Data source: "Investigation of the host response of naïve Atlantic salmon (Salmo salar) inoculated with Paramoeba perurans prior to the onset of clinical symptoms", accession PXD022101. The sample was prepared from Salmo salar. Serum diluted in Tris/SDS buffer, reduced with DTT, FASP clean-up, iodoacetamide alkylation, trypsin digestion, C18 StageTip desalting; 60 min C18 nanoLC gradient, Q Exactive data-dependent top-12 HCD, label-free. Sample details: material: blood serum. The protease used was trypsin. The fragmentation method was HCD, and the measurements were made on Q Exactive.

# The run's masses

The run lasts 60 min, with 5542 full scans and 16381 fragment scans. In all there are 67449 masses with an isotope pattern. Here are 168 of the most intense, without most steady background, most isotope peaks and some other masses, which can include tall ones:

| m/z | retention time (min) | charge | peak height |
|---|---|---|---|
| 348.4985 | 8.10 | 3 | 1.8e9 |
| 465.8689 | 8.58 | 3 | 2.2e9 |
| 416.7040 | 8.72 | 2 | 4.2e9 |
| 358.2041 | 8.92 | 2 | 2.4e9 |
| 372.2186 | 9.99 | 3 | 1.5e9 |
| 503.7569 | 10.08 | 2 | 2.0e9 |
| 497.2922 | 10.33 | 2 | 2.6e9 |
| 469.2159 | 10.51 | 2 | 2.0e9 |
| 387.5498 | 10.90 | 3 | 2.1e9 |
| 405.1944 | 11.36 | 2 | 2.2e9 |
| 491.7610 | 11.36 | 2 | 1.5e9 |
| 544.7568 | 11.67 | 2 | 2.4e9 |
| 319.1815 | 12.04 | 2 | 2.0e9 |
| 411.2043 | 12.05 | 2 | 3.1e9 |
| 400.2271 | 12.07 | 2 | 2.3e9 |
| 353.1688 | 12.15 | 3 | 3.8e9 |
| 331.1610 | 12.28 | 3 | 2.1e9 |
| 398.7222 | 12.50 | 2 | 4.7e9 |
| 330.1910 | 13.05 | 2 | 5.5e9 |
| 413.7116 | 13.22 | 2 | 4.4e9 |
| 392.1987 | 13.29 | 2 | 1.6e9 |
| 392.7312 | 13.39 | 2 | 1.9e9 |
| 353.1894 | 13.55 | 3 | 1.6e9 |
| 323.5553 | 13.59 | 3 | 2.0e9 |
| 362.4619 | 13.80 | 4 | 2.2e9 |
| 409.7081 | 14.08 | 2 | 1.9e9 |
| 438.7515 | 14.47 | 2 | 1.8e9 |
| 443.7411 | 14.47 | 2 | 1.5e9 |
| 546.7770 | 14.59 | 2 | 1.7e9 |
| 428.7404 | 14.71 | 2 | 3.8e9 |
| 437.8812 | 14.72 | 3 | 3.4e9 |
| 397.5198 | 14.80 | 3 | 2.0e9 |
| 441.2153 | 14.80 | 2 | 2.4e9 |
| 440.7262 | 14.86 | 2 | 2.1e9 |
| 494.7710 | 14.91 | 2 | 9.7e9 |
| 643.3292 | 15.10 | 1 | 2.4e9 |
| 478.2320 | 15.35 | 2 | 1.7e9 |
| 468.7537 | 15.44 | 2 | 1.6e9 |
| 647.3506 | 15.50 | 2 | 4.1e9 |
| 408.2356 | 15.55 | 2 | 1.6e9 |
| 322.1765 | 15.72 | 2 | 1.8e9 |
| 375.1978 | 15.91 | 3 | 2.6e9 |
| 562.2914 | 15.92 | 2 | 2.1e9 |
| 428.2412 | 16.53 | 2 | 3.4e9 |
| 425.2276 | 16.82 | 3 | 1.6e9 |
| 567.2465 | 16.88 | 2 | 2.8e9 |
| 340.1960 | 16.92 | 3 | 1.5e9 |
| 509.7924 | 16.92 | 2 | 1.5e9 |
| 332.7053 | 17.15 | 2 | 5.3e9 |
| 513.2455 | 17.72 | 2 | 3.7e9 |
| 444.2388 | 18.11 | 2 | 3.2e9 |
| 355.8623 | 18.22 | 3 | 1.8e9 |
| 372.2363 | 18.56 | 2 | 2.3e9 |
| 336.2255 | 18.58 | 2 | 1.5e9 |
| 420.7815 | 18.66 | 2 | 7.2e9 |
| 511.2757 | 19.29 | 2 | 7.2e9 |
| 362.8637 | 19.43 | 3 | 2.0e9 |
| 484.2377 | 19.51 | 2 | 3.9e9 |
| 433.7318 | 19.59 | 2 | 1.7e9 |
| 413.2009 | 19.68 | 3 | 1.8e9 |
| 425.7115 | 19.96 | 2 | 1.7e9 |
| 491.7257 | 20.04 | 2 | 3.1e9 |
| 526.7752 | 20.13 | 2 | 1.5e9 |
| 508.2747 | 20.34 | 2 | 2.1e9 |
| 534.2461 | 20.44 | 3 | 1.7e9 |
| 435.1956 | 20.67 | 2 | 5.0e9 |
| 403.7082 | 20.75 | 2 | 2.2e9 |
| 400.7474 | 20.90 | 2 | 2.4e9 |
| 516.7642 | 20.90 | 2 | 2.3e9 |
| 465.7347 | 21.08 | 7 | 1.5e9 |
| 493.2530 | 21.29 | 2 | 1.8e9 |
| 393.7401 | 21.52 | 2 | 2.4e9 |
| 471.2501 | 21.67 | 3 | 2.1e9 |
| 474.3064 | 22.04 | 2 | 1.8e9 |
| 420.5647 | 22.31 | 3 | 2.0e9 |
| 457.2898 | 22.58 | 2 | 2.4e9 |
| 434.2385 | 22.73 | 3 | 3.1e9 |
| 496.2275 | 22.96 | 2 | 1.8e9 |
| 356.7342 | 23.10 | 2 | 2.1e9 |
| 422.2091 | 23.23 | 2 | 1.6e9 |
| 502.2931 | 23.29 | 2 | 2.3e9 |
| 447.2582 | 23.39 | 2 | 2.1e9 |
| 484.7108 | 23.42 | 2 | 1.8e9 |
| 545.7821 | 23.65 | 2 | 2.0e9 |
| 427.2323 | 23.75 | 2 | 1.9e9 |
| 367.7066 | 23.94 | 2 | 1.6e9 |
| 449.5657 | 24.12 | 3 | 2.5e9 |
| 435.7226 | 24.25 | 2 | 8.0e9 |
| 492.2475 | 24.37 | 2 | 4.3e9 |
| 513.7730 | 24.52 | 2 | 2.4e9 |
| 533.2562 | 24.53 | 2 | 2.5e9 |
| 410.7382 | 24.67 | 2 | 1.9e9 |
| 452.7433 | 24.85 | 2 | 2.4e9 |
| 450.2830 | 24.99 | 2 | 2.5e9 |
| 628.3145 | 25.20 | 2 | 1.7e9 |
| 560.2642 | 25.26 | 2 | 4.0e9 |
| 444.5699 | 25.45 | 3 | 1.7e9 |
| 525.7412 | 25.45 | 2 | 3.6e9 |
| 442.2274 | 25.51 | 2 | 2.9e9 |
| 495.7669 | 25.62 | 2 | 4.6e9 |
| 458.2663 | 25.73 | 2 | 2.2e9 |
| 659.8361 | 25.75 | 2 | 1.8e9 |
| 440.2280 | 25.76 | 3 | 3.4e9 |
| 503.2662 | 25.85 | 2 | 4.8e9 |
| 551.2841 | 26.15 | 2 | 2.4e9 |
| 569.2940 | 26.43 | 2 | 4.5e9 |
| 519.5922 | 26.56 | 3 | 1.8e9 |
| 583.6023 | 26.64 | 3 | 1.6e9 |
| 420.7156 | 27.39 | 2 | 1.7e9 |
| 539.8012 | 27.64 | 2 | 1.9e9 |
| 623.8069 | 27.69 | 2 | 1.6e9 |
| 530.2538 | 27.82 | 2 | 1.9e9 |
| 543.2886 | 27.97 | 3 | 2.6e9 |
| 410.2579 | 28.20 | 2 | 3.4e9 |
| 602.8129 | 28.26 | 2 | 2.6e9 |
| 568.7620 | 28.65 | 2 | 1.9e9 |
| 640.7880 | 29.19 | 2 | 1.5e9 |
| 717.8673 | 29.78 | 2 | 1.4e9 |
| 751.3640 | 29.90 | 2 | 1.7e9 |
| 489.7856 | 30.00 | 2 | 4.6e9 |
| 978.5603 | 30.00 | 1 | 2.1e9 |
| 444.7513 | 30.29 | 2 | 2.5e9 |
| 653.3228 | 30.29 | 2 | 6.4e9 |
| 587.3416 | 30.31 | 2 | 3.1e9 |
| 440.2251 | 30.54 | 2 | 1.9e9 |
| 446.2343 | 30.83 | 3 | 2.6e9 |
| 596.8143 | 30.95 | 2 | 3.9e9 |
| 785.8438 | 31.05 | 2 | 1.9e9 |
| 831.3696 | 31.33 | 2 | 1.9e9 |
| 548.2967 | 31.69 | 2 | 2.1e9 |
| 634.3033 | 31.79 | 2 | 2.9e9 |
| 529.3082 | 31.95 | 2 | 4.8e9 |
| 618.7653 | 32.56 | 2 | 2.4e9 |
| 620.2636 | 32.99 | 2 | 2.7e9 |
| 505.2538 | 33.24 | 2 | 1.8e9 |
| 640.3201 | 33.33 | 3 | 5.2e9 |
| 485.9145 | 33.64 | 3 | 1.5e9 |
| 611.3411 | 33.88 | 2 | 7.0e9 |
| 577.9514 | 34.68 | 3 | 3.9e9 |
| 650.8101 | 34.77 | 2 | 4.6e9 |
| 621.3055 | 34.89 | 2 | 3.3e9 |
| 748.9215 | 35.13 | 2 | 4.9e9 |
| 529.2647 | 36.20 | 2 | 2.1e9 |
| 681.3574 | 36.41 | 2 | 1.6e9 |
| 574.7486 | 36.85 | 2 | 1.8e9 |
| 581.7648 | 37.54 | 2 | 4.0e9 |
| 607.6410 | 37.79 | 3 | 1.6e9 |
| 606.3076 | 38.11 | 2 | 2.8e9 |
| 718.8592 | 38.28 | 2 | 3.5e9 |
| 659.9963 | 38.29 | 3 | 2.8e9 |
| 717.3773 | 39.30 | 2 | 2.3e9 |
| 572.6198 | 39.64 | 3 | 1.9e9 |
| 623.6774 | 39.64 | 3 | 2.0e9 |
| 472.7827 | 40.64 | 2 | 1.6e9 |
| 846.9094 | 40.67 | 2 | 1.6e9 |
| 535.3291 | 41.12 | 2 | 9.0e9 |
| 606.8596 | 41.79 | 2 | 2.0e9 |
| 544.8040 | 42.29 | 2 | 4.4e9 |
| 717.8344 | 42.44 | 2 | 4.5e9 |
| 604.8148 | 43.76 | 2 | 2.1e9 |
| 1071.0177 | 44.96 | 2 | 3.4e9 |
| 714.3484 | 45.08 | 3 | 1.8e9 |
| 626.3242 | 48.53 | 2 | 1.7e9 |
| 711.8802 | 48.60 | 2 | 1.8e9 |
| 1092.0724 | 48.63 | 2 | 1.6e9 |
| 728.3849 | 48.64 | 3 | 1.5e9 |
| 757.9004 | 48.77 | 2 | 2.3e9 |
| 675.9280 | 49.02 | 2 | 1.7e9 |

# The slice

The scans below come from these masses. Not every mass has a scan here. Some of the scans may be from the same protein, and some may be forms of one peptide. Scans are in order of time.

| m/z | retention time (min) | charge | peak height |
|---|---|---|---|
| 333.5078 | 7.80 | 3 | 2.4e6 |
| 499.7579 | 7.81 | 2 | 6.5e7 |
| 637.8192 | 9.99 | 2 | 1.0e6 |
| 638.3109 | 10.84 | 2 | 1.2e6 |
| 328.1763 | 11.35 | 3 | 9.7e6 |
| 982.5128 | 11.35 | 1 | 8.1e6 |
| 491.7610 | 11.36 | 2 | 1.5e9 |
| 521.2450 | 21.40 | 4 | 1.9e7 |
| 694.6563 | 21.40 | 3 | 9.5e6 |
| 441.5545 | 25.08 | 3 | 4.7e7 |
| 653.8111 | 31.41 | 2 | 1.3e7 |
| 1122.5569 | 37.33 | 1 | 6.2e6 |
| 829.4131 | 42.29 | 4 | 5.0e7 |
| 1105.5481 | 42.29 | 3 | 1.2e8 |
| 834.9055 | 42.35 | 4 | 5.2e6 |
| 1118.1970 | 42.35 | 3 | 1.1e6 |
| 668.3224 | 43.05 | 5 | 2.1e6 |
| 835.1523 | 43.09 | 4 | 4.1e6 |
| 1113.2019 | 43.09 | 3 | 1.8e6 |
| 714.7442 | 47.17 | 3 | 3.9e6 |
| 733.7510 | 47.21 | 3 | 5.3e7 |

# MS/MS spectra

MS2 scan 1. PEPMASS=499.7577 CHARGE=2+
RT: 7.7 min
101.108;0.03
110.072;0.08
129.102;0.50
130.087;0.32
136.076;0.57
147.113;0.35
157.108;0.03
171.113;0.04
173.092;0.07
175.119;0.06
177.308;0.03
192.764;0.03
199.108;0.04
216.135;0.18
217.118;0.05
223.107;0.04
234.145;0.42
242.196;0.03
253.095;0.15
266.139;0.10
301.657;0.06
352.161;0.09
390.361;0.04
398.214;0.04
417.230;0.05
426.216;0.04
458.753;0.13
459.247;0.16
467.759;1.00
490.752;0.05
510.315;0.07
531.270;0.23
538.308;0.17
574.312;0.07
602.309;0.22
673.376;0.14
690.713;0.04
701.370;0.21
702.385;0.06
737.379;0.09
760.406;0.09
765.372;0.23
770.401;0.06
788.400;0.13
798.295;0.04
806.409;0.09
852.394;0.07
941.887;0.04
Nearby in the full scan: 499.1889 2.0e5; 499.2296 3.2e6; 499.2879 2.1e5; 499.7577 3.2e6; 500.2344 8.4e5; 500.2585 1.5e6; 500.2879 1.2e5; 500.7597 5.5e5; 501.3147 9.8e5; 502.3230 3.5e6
Leading candidate: RLM[+15.9949]NAYSK
How sure: 0.99
Identified fragments:
  467.759 prec-CH4SO²⁺
  136.076 imm. Y
  129.102 y1-H2O
  234.145 y2
  147.113 y1
  130.087 y1-NH3
  531.270 b4
  765.372 b6
  602.309 b5
  701.370 b6-CH4SO
  216.135 y2-H2O
  538.308 b5-CH4SO
  788.400 b7-CH4SO
  266.139 b4²⁺
  737.379 a6
  574.312 a5
  852.394 b7
  301.657 b5²⁺
  417.230 b3
  217.118 y2-NH3
  490.752 prec-H2O²⁺
  101.108 imm. K
  242.196 a2

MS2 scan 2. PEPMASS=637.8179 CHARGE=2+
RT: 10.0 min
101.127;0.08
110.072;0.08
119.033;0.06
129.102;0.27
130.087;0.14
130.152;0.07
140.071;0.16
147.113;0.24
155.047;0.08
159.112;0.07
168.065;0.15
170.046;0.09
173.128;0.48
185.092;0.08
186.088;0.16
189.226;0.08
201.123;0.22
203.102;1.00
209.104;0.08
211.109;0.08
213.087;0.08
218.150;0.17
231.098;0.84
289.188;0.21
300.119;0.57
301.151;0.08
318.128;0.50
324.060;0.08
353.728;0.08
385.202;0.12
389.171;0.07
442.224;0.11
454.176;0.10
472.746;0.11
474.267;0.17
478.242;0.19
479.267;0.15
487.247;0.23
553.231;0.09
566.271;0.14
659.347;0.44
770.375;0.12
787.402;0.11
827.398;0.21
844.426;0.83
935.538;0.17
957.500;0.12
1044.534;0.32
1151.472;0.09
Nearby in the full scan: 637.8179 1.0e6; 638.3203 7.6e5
Leading candidate: TESLGQGQGQAAK
How sure: 0.99
Identified fragments:
  203.102 a2
  231.098 b2
  844.426 y9
  300.119 b3-H2O
  318.128 b3
  659.347 y7
  1044.534 y11
  129.102 y1-H2O
  147.113 y1
  201.123 y2-NH3
  827.398 y9-NH3
  289.188 y3
  218.150 y2
  474.267 y5
  186.088 int. GQ
  130.087 y1-NH3
  770.375 y8-NH3
  957.500 y10
  787.402 y8
  213.087 b2-H2O

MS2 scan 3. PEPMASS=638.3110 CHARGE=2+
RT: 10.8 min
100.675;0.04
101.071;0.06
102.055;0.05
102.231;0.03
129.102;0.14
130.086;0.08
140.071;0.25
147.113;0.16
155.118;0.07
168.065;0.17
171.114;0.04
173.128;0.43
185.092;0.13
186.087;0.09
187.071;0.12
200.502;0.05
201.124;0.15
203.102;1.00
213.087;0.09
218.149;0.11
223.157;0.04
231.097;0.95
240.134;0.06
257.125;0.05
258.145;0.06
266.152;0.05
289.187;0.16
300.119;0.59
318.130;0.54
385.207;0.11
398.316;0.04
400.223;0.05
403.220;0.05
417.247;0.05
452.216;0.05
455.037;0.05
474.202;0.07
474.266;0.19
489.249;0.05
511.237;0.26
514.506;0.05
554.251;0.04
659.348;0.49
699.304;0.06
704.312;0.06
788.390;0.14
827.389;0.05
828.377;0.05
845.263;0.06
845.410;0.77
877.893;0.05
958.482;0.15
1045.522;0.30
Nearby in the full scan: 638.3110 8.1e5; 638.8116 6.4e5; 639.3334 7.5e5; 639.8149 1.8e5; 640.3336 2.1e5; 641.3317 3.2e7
Leading candidate: TESLGEGQGQAAK
How sure: 0.99
Identified fragments:
  203.102 a2
  231.097 b2
  845.410 y9
  300.119 b3-H2O
  318.130 b3
  659.348 y7
  1045.522 y11
  474.266 y5
  147.113 y1
  289.187 y3
  201.124 y2-NH3
  958.482 y10
  129.102 y1-H2O
  788.390 y8
  187.071 int. GE
  218.149 y2
  186.087 int. GQ
  213.087 b2-H2O
  130.086 y1-NH3
  101.071 imm. Q
  258.145 int. SLG
  240.134 int. SLG-H2O
  828.377 y9-NH3
  257.125 int. GQA
  417.247 y4
  102.055 imm. E
  827.389 y9-H2O
  400.223 y4-NH3
  171.114 int. LG

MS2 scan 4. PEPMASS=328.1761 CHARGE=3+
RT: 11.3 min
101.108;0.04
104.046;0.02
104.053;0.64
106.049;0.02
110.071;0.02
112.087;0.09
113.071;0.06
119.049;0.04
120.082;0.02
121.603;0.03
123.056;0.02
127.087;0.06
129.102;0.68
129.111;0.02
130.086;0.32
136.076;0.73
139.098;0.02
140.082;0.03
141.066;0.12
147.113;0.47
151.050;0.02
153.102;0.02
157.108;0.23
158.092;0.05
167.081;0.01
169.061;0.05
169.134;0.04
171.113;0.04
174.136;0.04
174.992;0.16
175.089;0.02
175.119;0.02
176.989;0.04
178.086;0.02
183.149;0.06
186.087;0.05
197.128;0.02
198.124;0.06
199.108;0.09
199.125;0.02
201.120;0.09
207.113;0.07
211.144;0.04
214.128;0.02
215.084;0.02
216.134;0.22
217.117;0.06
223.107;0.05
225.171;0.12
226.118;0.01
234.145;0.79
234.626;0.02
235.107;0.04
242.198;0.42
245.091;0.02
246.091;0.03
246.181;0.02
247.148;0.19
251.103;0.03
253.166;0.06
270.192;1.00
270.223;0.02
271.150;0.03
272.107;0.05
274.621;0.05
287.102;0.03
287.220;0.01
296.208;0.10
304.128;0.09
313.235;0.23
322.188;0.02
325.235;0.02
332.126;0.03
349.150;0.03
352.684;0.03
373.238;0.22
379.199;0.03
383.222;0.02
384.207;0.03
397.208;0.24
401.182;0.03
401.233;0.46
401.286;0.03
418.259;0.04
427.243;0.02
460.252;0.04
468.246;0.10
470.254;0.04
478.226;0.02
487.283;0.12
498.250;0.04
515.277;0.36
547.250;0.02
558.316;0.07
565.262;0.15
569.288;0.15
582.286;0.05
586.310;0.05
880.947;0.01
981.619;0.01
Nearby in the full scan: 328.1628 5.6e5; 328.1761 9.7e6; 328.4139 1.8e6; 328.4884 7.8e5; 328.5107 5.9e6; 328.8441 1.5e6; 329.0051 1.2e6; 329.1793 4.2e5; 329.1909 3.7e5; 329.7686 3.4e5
Compared with scan 1, the neutral mass is about 15.99 Da lighter. Recurring here: scan 1's y1 and y2. Moved by the same mass: scan 1's b3 to 401.233, b4 to 515.277, b5 to 586.310.
Leading candidate: RLMNAYSK
How sure: 0.99
Identified fragments:
  270.192 b2
  234.145 y2
  136.076 imm. Y
  129.102 y1-H2O
  104.053 imm. M
  147.113 y1
  401.233 b3
  242.198 a2
  515.277 b4
  130.086 y1-NH3
  397.208 y3
  373.238 a3
  216.134 y2-H2O
  569.288 b5-NH3
  565.262 y5-NH3
  487.283 a4
  468.246 y4
  112.087 imm. R-NH3
  199.108 y3²⁺
  201.120 b3²⁺
  207.113 int. AY-CO
  558.316 a5
  127.087 b2-NH3²⁺
  253.166 b2-NH3
  217.117 y2-NH3
  223.107 int. YS-CO
  186.087 int. NA
  158.092 int. NA-CO
  586.310 b5
  582.286 y5
  498.250 b4-NH3
  235.107 int. AY
  101.108 imm. K
  251.103 int. YS
  246.091 int. MN
  379.199 y3-H2O
  349.150 int. NAY
  384.207 b3-NH3
  383.222 b3-H2O
  234.626 y4²⁺
  129.111 a1

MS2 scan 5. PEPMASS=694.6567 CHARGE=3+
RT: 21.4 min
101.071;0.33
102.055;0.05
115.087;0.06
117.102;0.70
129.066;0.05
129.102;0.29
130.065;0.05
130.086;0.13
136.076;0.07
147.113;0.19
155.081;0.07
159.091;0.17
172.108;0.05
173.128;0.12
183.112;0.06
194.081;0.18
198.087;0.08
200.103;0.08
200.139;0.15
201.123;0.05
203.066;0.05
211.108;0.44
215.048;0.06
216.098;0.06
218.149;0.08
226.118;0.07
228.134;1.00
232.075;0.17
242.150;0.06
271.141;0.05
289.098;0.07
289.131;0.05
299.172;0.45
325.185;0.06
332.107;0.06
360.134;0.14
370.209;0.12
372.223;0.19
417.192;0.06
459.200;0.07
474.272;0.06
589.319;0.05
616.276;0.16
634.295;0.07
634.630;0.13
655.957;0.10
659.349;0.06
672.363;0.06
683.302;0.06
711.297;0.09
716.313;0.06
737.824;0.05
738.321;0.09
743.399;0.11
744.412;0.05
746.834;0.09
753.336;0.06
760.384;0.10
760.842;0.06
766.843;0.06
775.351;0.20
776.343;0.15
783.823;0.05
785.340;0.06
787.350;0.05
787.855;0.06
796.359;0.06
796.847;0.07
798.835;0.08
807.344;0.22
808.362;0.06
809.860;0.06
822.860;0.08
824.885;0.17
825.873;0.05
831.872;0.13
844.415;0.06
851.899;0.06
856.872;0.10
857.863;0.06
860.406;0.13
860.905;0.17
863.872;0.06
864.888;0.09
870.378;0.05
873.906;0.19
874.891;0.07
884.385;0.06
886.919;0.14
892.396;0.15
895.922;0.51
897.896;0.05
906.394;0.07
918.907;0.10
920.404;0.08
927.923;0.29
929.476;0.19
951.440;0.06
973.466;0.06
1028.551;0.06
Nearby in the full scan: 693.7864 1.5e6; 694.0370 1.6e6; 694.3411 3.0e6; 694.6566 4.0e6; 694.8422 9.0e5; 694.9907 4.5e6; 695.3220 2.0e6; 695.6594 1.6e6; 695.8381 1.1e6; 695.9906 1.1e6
Leading candidate: VQAAVGPM[+15.9949]TESLGQGQGQAAK with a calcium ion in place of two protons (+37.947 Da); the site is not settled
How sure: 0.35
Other contenders: anything else [0.65]
Identified fragments:
  228.134 b2
  895.922 y19-CH4SO²⁺
  299.172 b3
  211.108 b2-NH3
  101.071 imm. Q
  129.102 y1-H2O
  927.923 y19²⁺
  807.344 y16²⁺
  775.351 y16-CH4SO²⁺
  147.113 y1
  860.905 y18-CH4SO²⁺ M+1
  824.885 y17-CH4SO²⁺
  200.139 a2
  892.396 y18²⁺
  860.406 y18-CH4SO²⁺
  130.086 y1-NH3
  370.209 b4
  856.872 y17²⁺
  918.907 y19-H2O²⁺
  798.835 y16-NH3²⁺
  218.149 y2
  325.185 int. AVGP
  242.150 int. AAV
  844.415 y9
  474.272 y5
  659.349 y7
  271.141 int. QAA
  201.123 y2-NH3

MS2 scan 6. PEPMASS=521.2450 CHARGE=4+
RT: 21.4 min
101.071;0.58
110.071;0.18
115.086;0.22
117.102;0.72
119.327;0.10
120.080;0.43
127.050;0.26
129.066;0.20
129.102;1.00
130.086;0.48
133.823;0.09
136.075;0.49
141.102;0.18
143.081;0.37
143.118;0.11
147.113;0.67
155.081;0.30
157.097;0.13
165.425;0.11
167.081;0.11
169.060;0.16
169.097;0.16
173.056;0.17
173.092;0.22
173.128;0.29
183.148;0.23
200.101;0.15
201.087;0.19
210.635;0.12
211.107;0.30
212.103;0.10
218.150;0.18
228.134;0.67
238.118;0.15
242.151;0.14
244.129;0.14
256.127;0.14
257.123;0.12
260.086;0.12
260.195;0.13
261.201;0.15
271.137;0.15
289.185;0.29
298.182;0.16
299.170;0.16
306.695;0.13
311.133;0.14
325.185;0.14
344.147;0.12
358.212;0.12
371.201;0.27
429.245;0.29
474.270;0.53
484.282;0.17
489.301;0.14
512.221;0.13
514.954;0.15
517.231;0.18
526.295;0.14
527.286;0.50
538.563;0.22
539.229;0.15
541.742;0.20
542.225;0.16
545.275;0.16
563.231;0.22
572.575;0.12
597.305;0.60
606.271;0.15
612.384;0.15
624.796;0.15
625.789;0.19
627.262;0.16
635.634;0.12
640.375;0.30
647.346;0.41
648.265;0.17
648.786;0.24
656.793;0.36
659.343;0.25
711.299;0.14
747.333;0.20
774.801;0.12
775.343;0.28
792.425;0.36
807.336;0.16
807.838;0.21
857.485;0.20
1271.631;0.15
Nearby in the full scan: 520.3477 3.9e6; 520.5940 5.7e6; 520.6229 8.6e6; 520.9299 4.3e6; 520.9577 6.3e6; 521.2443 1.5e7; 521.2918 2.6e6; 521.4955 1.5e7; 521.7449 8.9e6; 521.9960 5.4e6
Compared with scan 2, this peptide measures about 807.33 Da heavier. Recurring here: that scan's y1, y2, y3, y5 and y7.
Leading candidate: VQAAVGPM[+15.9949]TESLGQGQGQAAK with a calcium ion in place of two protons (+37.947 Da) (unlocalised)
How sure: 0.80
Other contenders: VQAAVGP[+15.9949]MTESLGQGQGQAAK with a calcium ion in place of two protons (+37.947 Da) (unlocalised) [0.10]
Identified fragments, taking the likeliest candidate:
  129.102 y1-H2O
  147.113 y1
  228.134 b2
  101.071 imm. Q
  474.270 y5
  130.086 y1-NH3
  656.793 y13²⁺
  211.107 b2-NH3
  289.185 y3
  775.343 y16-CH4SO²⁺
  659.343 y7
  807.838 y16²⁺ M+1
  218.150 y2
  299.170 b3
  807.336 y16²⁺
  271.137 int. QAA
  606.271 y12²⁺
  325.185 int. AVGP
  242.151 int. AAV
  526.295 b6
  257.123 int. GQA

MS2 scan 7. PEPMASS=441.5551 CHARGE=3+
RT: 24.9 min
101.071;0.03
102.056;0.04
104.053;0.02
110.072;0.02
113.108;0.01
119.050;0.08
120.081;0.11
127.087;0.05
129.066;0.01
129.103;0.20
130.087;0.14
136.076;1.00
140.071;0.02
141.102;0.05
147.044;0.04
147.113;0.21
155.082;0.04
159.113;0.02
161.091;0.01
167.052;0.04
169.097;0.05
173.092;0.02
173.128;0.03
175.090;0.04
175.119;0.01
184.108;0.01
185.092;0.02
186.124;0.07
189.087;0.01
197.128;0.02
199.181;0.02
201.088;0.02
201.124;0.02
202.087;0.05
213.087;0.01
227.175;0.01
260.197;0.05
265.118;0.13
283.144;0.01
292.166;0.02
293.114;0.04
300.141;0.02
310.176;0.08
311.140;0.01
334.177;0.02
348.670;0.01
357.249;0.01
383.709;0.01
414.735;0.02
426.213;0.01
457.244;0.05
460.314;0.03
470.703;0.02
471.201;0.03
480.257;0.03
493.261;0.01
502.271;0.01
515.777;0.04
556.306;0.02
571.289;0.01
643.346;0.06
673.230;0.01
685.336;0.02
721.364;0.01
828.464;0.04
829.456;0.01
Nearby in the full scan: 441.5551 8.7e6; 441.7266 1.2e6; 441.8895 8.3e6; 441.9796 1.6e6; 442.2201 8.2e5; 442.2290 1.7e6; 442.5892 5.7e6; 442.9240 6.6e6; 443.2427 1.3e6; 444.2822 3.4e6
Leading candidate: YEAMK[+57.0215]SVFYK
How sure: 0.90
Identified fragments:
  136.076 imm. Y
  147.113 y1
  129.103 y1-H2O
  130.087 y1-NH3
  265.118 a2
  120.081 imm. F
  310.176 y2
  643.346 y5
  457.244 y3
  515.777 y8²⁺
  828.464 y6
  102.056 imm. E
  293.114 b2
  480.257 y7²⁺
  173.092 int. EA-CO
  104.053 imm. M
  201.088 int. EA
  334.177 int. SVF
  556.306 y4
  414.735 y6²⁺
  292.166 y2-H2O
  571.289 y9-H2O²⁺
  283.144 int. FY-CO
  311.140 int. FY

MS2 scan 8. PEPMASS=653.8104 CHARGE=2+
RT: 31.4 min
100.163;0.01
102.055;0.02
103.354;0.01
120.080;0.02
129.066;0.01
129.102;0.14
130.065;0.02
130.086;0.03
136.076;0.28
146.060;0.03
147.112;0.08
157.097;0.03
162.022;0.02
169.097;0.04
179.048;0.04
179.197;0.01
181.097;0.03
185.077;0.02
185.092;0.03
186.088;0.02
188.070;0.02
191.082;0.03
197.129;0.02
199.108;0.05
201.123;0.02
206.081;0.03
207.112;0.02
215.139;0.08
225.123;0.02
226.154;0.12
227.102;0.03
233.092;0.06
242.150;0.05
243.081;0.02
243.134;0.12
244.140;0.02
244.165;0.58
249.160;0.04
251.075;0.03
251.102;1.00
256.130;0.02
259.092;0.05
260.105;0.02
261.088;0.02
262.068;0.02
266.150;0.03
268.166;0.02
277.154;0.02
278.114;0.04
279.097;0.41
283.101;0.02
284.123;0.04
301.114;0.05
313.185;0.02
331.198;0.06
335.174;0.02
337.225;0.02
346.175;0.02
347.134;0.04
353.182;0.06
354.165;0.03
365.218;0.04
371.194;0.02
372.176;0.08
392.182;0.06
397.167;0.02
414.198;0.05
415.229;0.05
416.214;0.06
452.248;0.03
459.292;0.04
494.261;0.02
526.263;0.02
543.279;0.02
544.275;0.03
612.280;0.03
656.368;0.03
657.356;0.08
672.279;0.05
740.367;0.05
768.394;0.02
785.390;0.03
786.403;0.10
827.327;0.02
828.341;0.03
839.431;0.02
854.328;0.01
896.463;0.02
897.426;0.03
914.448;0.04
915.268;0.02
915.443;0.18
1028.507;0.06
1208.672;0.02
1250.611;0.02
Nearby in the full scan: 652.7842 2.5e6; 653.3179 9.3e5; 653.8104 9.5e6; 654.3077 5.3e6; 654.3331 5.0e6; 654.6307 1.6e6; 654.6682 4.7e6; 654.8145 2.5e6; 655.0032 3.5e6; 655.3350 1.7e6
Leading candidate: DYIEELQGN[+0.9840]PK
How sure: 0.65
Other contenders: DYIEELQ[+0.9840]GNPK [0.30]
Identified fragments, taking the likeliest candidate:
  251.102 a2
  244.165 y2
  279.097 b2
  136.076 imm. Y
  915.443 y8
  129.102 y1-H2O
  243.134 int. IE
  226.154 y2-H2O
  786.403 y7
  372.176 int. IEE
  657.356 y6
  215.139 int. IE-CO
  147.112 y1
  353.182 int. ELQ-H2O
  392.182 b3
  416.214 y4
  259.092 int. EE
  301.114 int. QGN[+0.9840]
  242.150 int. LQ
  414.198 int. LQGN[+0.9840]
  249.160 int. YI-CO
  897.426 y8-H2O
  130.086 y1-NH3
  354.165 int. IEE-H2O
  544.275 y5
  261.088 b2-H2O
  225.123 int. IE-H2O
  102.055 imm. E
  768.394 y7-H2O
  277.154 int. YI
  371.194 int. ELQ
  186.088 int. QG

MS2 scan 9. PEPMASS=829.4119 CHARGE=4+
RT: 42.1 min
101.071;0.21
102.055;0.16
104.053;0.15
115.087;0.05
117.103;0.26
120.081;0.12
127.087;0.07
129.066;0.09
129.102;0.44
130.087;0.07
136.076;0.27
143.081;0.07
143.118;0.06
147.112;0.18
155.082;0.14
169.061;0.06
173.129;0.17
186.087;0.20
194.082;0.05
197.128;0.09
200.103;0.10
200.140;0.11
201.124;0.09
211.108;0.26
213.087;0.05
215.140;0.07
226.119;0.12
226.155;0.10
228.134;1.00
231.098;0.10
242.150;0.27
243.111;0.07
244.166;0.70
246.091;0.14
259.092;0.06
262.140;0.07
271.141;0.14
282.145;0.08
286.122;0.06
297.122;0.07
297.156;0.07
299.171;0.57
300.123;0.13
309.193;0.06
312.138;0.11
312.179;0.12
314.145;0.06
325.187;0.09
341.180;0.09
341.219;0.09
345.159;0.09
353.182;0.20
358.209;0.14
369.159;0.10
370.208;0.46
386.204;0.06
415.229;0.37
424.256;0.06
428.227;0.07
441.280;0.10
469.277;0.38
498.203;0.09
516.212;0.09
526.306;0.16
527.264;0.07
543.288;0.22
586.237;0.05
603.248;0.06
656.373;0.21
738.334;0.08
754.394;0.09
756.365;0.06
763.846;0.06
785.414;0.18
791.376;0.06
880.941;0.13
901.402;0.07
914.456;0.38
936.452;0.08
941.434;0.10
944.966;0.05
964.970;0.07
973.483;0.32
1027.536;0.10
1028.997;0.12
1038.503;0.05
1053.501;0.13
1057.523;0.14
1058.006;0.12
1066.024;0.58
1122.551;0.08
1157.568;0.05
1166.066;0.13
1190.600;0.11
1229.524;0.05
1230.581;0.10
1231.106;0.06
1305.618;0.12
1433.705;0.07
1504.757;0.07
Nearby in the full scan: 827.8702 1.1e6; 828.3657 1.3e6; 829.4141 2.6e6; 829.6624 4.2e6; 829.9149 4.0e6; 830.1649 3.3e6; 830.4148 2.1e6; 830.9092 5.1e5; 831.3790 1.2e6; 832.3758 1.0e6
Leading candidate: VQAAVGPMTESLGQGQGQAAKDYIEELQGNPK
How sure: 0.99
Identified fragments:
  228.134 b2
  244.166 y2
  1066.024 y20²⁺
  299.171 b3
  370.208 b4
  129.102 y1-H2O
  469.277 b5
  914.456 y8
  415.229 y4
  973.483 y18²⁺
  242.150 int. LQ
  136.076 imm. Y
  211.108 b2-NH3
  543.288 y5
  101.071 imm. Q
  656.373 y6
  186.087 int. GQ
  353.182 b4-NH3
  785.414 y7
  147.112 y1
  173.129 int. SL-CO
  102.055 imm. E
  526.306 b6
  104.053 imm. M
  271.141 int. QAA
  1057.523 y20-NH3²⁺
  155.082 int. GP
  358.209 y3
  1053.501 b11-H2O
  880.941 y16²⁺
  1166.066 y22²⁺
  1305.618 y11
  1028.997 y19-NH3²⁺
  200.140 a2
  1190.600 y10
  441.280 a5
  226.155 y2-H2O
  200.103 int. QA
  231.098 int. TE
  1230.581 y23²⁺
  1027.536 y9
  201.124 int. SL
  341.180 y3-NH3
  754.394 b8
  325.187 int. AVGP
  282.145 b3-NH3
  1122.551 y21²⁺
  936.452 y17-NH3²⁺
  130.087 y1-NH3
  127.087 int. GP-CO
  1433.705 y12
  143.081 int. AA
  964.970 y18-NH3²⁺
  1504.757 y13
  386.204 int. SLGQ
  259.092 int. EE
  286.122 int. GPM
  314.145 int. QGQ
  1157.568 y22-NH3²⁺
  115.087 int. AA-CO
  213.087 int. TE-H2O
  944.966 y17²⁺

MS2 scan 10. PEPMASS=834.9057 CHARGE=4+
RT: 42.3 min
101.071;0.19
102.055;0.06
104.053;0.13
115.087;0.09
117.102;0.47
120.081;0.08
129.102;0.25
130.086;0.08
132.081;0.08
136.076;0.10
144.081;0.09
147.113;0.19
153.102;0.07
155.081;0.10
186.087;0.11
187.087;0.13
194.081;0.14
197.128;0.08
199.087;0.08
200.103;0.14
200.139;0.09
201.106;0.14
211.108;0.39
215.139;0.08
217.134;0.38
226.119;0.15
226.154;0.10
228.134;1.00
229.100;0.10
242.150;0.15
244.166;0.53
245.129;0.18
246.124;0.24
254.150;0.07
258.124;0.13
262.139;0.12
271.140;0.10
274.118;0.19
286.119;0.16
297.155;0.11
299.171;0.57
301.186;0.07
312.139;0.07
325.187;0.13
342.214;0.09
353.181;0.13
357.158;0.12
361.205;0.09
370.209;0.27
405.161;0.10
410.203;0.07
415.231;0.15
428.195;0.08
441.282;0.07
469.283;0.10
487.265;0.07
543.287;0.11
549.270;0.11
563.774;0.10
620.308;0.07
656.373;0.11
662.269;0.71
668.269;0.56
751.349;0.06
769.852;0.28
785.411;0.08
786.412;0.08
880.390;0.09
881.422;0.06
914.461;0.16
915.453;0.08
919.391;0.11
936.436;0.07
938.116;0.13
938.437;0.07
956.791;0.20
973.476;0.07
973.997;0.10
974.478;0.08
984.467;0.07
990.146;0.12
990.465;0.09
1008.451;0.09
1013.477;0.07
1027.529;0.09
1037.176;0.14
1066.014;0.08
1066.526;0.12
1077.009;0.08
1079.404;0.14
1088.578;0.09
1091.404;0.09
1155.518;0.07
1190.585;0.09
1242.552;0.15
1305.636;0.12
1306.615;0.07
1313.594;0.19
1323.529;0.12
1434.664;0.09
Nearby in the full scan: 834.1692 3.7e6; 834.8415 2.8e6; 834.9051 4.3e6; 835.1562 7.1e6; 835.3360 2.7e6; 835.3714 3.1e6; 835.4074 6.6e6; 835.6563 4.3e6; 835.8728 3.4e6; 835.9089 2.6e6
Leading candidate: no peptide assigned

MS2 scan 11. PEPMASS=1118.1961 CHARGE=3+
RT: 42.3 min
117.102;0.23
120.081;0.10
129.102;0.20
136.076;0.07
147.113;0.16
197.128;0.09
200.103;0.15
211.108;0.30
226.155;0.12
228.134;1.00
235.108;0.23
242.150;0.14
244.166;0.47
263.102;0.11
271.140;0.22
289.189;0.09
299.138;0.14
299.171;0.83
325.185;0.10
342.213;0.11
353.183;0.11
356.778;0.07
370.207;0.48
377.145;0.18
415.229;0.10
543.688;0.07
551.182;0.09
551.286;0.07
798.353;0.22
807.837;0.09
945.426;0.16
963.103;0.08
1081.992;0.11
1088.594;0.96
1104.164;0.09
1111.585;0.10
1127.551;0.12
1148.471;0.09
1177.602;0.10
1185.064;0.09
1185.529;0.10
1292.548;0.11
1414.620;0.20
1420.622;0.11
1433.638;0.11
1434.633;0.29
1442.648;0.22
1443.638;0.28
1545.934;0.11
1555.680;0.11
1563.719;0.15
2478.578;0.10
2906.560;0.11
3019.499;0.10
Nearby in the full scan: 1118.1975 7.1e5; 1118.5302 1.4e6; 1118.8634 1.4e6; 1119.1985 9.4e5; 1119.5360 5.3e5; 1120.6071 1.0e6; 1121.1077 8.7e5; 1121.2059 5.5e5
Leading candidate: VQAAVGPMTESLGQGQGQAAKDYIEELQGNPK + a calcium ion in place of two protons (+37.947 Da) (site open)
How sure: 0.40
Other contenders: anything else [0.60]
Identified fragments:
  228.134 b2
  299.171 b3
  370.207 b4
  244.166 y2
  211.108 b2-NH3
  271.140 int. QAA
  1442.648 y27²⁺
  129.102 y1-H2O
  147.113 y1
  242.150 int. AAV
  226.155 y2-H2O
  342.213 a4
  1081.992 b22²⁺
  1433.638 y27-H2O²⁺
  353.183 b4-NH3
  415.229 y4
  325.185 int. AVGP
  1185.064 y22²⁺
  136.076 imm. Y

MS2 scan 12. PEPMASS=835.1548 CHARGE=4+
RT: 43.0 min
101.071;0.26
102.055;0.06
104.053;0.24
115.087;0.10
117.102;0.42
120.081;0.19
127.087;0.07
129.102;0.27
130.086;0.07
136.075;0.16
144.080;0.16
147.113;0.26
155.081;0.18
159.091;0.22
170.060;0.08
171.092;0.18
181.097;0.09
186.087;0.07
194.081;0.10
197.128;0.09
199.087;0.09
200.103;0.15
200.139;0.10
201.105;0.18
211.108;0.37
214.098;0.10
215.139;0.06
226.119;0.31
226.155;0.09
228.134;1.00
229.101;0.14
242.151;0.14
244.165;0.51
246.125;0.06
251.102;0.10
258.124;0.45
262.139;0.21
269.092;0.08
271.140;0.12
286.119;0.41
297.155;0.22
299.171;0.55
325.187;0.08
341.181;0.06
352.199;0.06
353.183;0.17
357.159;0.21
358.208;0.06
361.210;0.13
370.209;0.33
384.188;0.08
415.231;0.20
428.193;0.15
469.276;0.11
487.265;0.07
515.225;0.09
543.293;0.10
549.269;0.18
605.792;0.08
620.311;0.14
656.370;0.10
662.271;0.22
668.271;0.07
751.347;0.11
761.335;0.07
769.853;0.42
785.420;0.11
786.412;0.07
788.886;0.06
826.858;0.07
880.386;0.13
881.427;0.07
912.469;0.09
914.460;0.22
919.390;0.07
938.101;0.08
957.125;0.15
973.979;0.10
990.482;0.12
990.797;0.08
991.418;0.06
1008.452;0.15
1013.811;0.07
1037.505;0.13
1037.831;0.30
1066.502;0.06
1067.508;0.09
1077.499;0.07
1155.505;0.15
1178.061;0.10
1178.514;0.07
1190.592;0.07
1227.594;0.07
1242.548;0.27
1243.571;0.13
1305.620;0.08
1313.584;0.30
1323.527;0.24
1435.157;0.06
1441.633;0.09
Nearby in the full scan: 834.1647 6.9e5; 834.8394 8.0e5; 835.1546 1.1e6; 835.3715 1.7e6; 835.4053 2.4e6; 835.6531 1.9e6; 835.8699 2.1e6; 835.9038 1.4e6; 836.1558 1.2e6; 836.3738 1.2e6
Leading candidate: VQAAVGPMTESLGEGQGQAAKDYIEELQGNPK with a sodium ion in place of a proton (+21.982 Da) (unlocalised)
How sure: 0.90
Identified fragments:
  228.134 b2
  299.171 b3
  244.165 y2
  211.108 b2-NH3
  370.209 b4
  1037.831 y30³⁺ M+1
  129.102 y1-H2O
  101.071 imm. Q
  147.113 y1
  104.053 imm. M
  914.460 y8
  415.231 y4
  171.092 y3-NH3²⁺
  353.183 b4-NH3
  136.075 imm. Y
  957.125 y27³⁺
  242.151 int. AAV
  1037.505 y30³⁺
  271.140 int. QAA
  469.276 b5
  785.420 y7
  543.293 y5
  200.139 a2
  656.370 y6
  226.155 y2-H2O
  1305.620 y11
  938.101 y26³⁺
  325.187 int. AVGP
  130.086 y1-NH3
  1077.499 y20²⁺
  1013.811 y29³⁺
  1190.592 y10
  358.208 y3
  341.181 y3-NH3
  352.199 b4-H2O
  1435.157 y27²⁺
  102.055 imm. E

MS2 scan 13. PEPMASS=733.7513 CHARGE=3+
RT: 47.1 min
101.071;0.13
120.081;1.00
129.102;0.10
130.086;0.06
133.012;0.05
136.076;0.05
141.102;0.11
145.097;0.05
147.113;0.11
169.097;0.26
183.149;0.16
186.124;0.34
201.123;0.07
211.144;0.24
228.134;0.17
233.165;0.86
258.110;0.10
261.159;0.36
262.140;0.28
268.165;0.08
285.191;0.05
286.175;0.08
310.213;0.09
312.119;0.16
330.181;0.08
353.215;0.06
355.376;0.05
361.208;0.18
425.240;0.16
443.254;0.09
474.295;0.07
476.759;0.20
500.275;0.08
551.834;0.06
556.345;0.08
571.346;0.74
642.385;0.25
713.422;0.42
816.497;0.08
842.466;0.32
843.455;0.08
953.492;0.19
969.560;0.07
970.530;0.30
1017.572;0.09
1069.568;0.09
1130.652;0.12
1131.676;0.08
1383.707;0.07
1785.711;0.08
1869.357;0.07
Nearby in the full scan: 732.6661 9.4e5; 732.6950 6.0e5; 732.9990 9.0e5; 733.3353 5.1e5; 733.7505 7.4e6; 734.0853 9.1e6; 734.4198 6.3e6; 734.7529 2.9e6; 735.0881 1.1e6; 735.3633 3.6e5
Leading candidate: FLSAVK[+57.0215]IGSGLVQEAAPLVDK
How sure: 0.65
Other contenders: anything else [0.35]
Identified fragments:
  120.081 imm. F
  233.165 a2
  571.346 y5
  713.422 y7
  261.159 b2
  842.466 y8
  970.530 y9
  262.140 y2
  169.097 int. AP
  642.385 y6
  211.144 int. PL
  476.759 y9-H2O²⁺
  953.492 y9-NH3
  361.208 y3
  228.134 int. VQ
  183.149 int. PL-CO
  425.240 int. PLVD
  101.071 imm. Q
  1130.652 b11
  147.113 y1
  141.102 int. AP-CO
  129.102 y1-H2O
  258.110 int. QE
  1017.572 b10
  310.213 int. PLV
  1069.568 y10
  330.181 b3-H2O
  286.175 y5²⁺
  816.497 b7
  500.275 b10-H2O²⁺
  474.295 y4
  969.560 b19²⁺
  201.123 int. LS
  130.086 y1-NH3
  353.215 int. AAPL
  285.191 int. VK[+57.0215]

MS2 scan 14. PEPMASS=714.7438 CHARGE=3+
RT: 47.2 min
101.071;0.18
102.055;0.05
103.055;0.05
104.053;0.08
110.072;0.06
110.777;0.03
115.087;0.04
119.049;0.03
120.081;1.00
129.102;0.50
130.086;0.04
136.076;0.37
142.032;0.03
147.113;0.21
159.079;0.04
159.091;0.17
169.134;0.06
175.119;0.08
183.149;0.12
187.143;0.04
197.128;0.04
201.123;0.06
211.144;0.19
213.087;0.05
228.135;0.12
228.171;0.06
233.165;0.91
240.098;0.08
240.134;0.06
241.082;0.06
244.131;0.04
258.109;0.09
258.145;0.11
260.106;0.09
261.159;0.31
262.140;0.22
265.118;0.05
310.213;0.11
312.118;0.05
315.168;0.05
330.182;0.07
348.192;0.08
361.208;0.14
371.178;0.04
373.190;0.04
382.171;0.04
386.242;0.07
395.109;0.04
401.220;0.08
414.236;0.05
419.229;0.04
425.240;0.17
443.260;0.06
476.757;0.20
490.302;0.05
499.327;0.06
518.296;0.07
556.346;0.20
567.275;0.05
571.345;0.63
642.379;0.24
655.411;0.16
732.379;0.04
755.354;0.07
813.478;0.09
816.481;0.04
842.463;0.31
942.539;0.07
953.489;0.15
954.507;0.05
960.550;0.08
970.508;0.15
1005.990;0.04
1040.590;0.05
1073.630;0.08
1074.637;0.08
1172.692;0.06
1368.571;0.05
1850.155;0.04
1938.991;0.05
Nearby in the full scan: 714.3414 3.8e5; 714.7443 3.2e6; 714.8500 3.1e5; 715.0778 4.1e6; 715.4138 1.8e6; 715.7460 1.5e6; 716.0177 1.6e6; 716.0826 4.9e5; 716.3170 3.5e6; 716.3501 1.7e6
Leading candidate: FLSAVKIGSGLVQEAAPLVDK
How sure: 0.99
Identified fragments:
  120.081 imm. F
  233.165 a2
  571.345 y5
  129.102 y1-H2O
  842.463 y8
  261.159 b2
  642.379 y6
  262.140 y2
  147.113 y1
  476.757 y9-H2O²⁺
  211.144 int. PL
  101.071 imm. Q
  425.240 int. PLVD
  953.489 y9-NH3
  361.208 y3
  183.149 int. PL-CO
  228.135 int. VQ
  310.213 int. PLV
  258.145 int. SAV
  258.109 int. QE
  348.192 b3
  1074.637 b11 M+1
  960.550 b10
  401.220 b4-H2O
  240.098 int. QE-H2O
  1073.630 b11
  518.296 b5
  330.182 b3-H2O
  386.242 int. SAVK
  942.539 b10-H2O
  443.260 b9-H2O²⁺
  228.171 int. VK
  1172.692 b12
  240.134 int. AAP
  201.123 int. LS
  102.055 imm. E
  315.168 int. IGSG
  490.302 a5
  419.229 b4
  244.131 y2-H2O
  130.086 y1-NH3

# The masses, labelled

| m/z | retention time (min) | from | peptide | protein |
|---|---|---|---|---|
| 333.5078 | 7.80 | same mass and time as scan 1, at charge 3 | RLM[+15.9949]NAYSK | Apolipoprotein A-II (A0A1S3RYP1) |
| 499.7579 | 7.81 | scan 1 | RLM[+15.9949]NAYSK | Apolipoprotein A-II (A0A1S3RYP1) |
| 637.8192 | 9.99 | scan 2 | TESLGQGQGQAAK | Apolipoprotein A-II (A0A1S3RYP1) |
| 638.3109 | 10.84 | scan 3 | TESLGEGQGQAAK | Apolipoprotein A-II (A0A1S3RYP1) (or a close relative) |
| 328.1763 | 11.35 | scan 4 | RLMNAYSK | Apolipoprotein A-II (A0A1S3RYP1) |
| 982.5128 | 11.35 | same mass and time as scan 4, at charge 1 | RLMNAYSK | Apolipoprotein A-II (A0A1S3RYP1) |
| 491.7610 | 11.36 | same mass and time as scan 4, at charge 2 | RLMNAYSK | Apolipoprotein A-II (A0A1S3RYP1) |
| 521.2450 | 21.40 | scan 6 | VQAAVGPM[+15.9949]TESLGQGQGQAAK with a calcium ion in place of two protons (+37.947 Da) (unlocalised) (site uncertain) | Apolipoprotein A-II (A0A1S3RYP1) |
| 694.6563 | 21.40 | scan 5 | VQAAVGPM[+15.9949]TESLGQGQGQAAK with a calcium ion in place of two protons (+37.947 Da); the site is not settled (only a guess) | Apolipoprotein A-II (A0A1S3RYP1), if the peptide is right |
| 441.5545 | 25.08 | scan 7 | YEAMK[+57.0215]SVFYK | Apolipoprotein A-II (A0A1S3RYP1) |
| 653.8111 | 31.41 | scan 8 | DYIEELQGN[+0.9840]PK (site uncertain) | Apolipoprotein A-II (A0A1S3RYP1) |
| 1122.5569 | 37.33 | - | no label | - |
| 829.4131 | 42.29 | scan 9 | VQAAVGPMTESLGQGQGQAAKDYIEELQGNPK | Apolipoprotein A-II (A0A1S3RYP1) |
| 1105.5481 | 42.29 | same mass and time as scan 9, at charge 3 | VQAAVGPMTESLGQGQGQAAKDYIEELQGNPK | Apolipoprotein A-II (A0A1S3RYP1) |
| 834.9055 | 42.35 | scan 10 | no label | - |
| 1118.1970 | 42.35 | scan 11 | VQAAVGPMTESLGQGQGQAAKDYIEELQGNPK + a calcium ion in place of two protons (+37.947 Da) (site open) (only a guess) | Apolipoprotein A-II (A0A1S3RYP1), if the peptide is right |
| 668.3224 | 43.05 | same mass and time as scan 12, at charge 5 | VQAAVGPMTESLGEGQGQAAKDYIEELQGNPK plus a sodium ion in place of a proton (+21.982 Da), site not determined | Apolipoprotein A-II (A0A1S3RYP1) (or a close relative) |
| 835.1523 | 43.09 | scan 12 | VQAAVGPMTESLGEGQGQAAKDYIEELQGNPK plus a sodium ion in place of a proton (+21.982 Da), site not determined | Apolipoprotein A-II (A0A1S3RYP1) (or a close relative) |
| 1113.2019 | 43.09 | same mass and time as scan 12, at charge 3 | VQAAVGPMTESLGEGQGQAAKDYIEELQGNPK and a sodium ion in place of a proton (+21.982 Da), position not fixed by the fragments | Apolipoprotein A-II (A0A1S3RYP1) (or a close relative) |
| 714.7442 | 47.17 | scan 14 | FLSAVKIGSGLVQEAAPLVDK | Apolipoprotein A-II (A0A1S3RYP1) |
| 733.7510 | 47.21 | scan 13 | FLSAVK[+57.0215]IGSGLVQEAAPLVDK (uncertain) | Apolipoprotein A-II (A0A1S3RYP1), if the peptide is right |

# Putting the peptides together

- Scans 1, 2, 3, 4, 6, 7, 8, 9, 12 and 14: 9 peptides of Apolipoprotein A-II (LOC106605687, A0A1S3RYP1). These scans cover residues 75-145 of its 185 residues. 2 of the peptides could also come from a close relative. Scans 5, 11 and 13 may belong here too.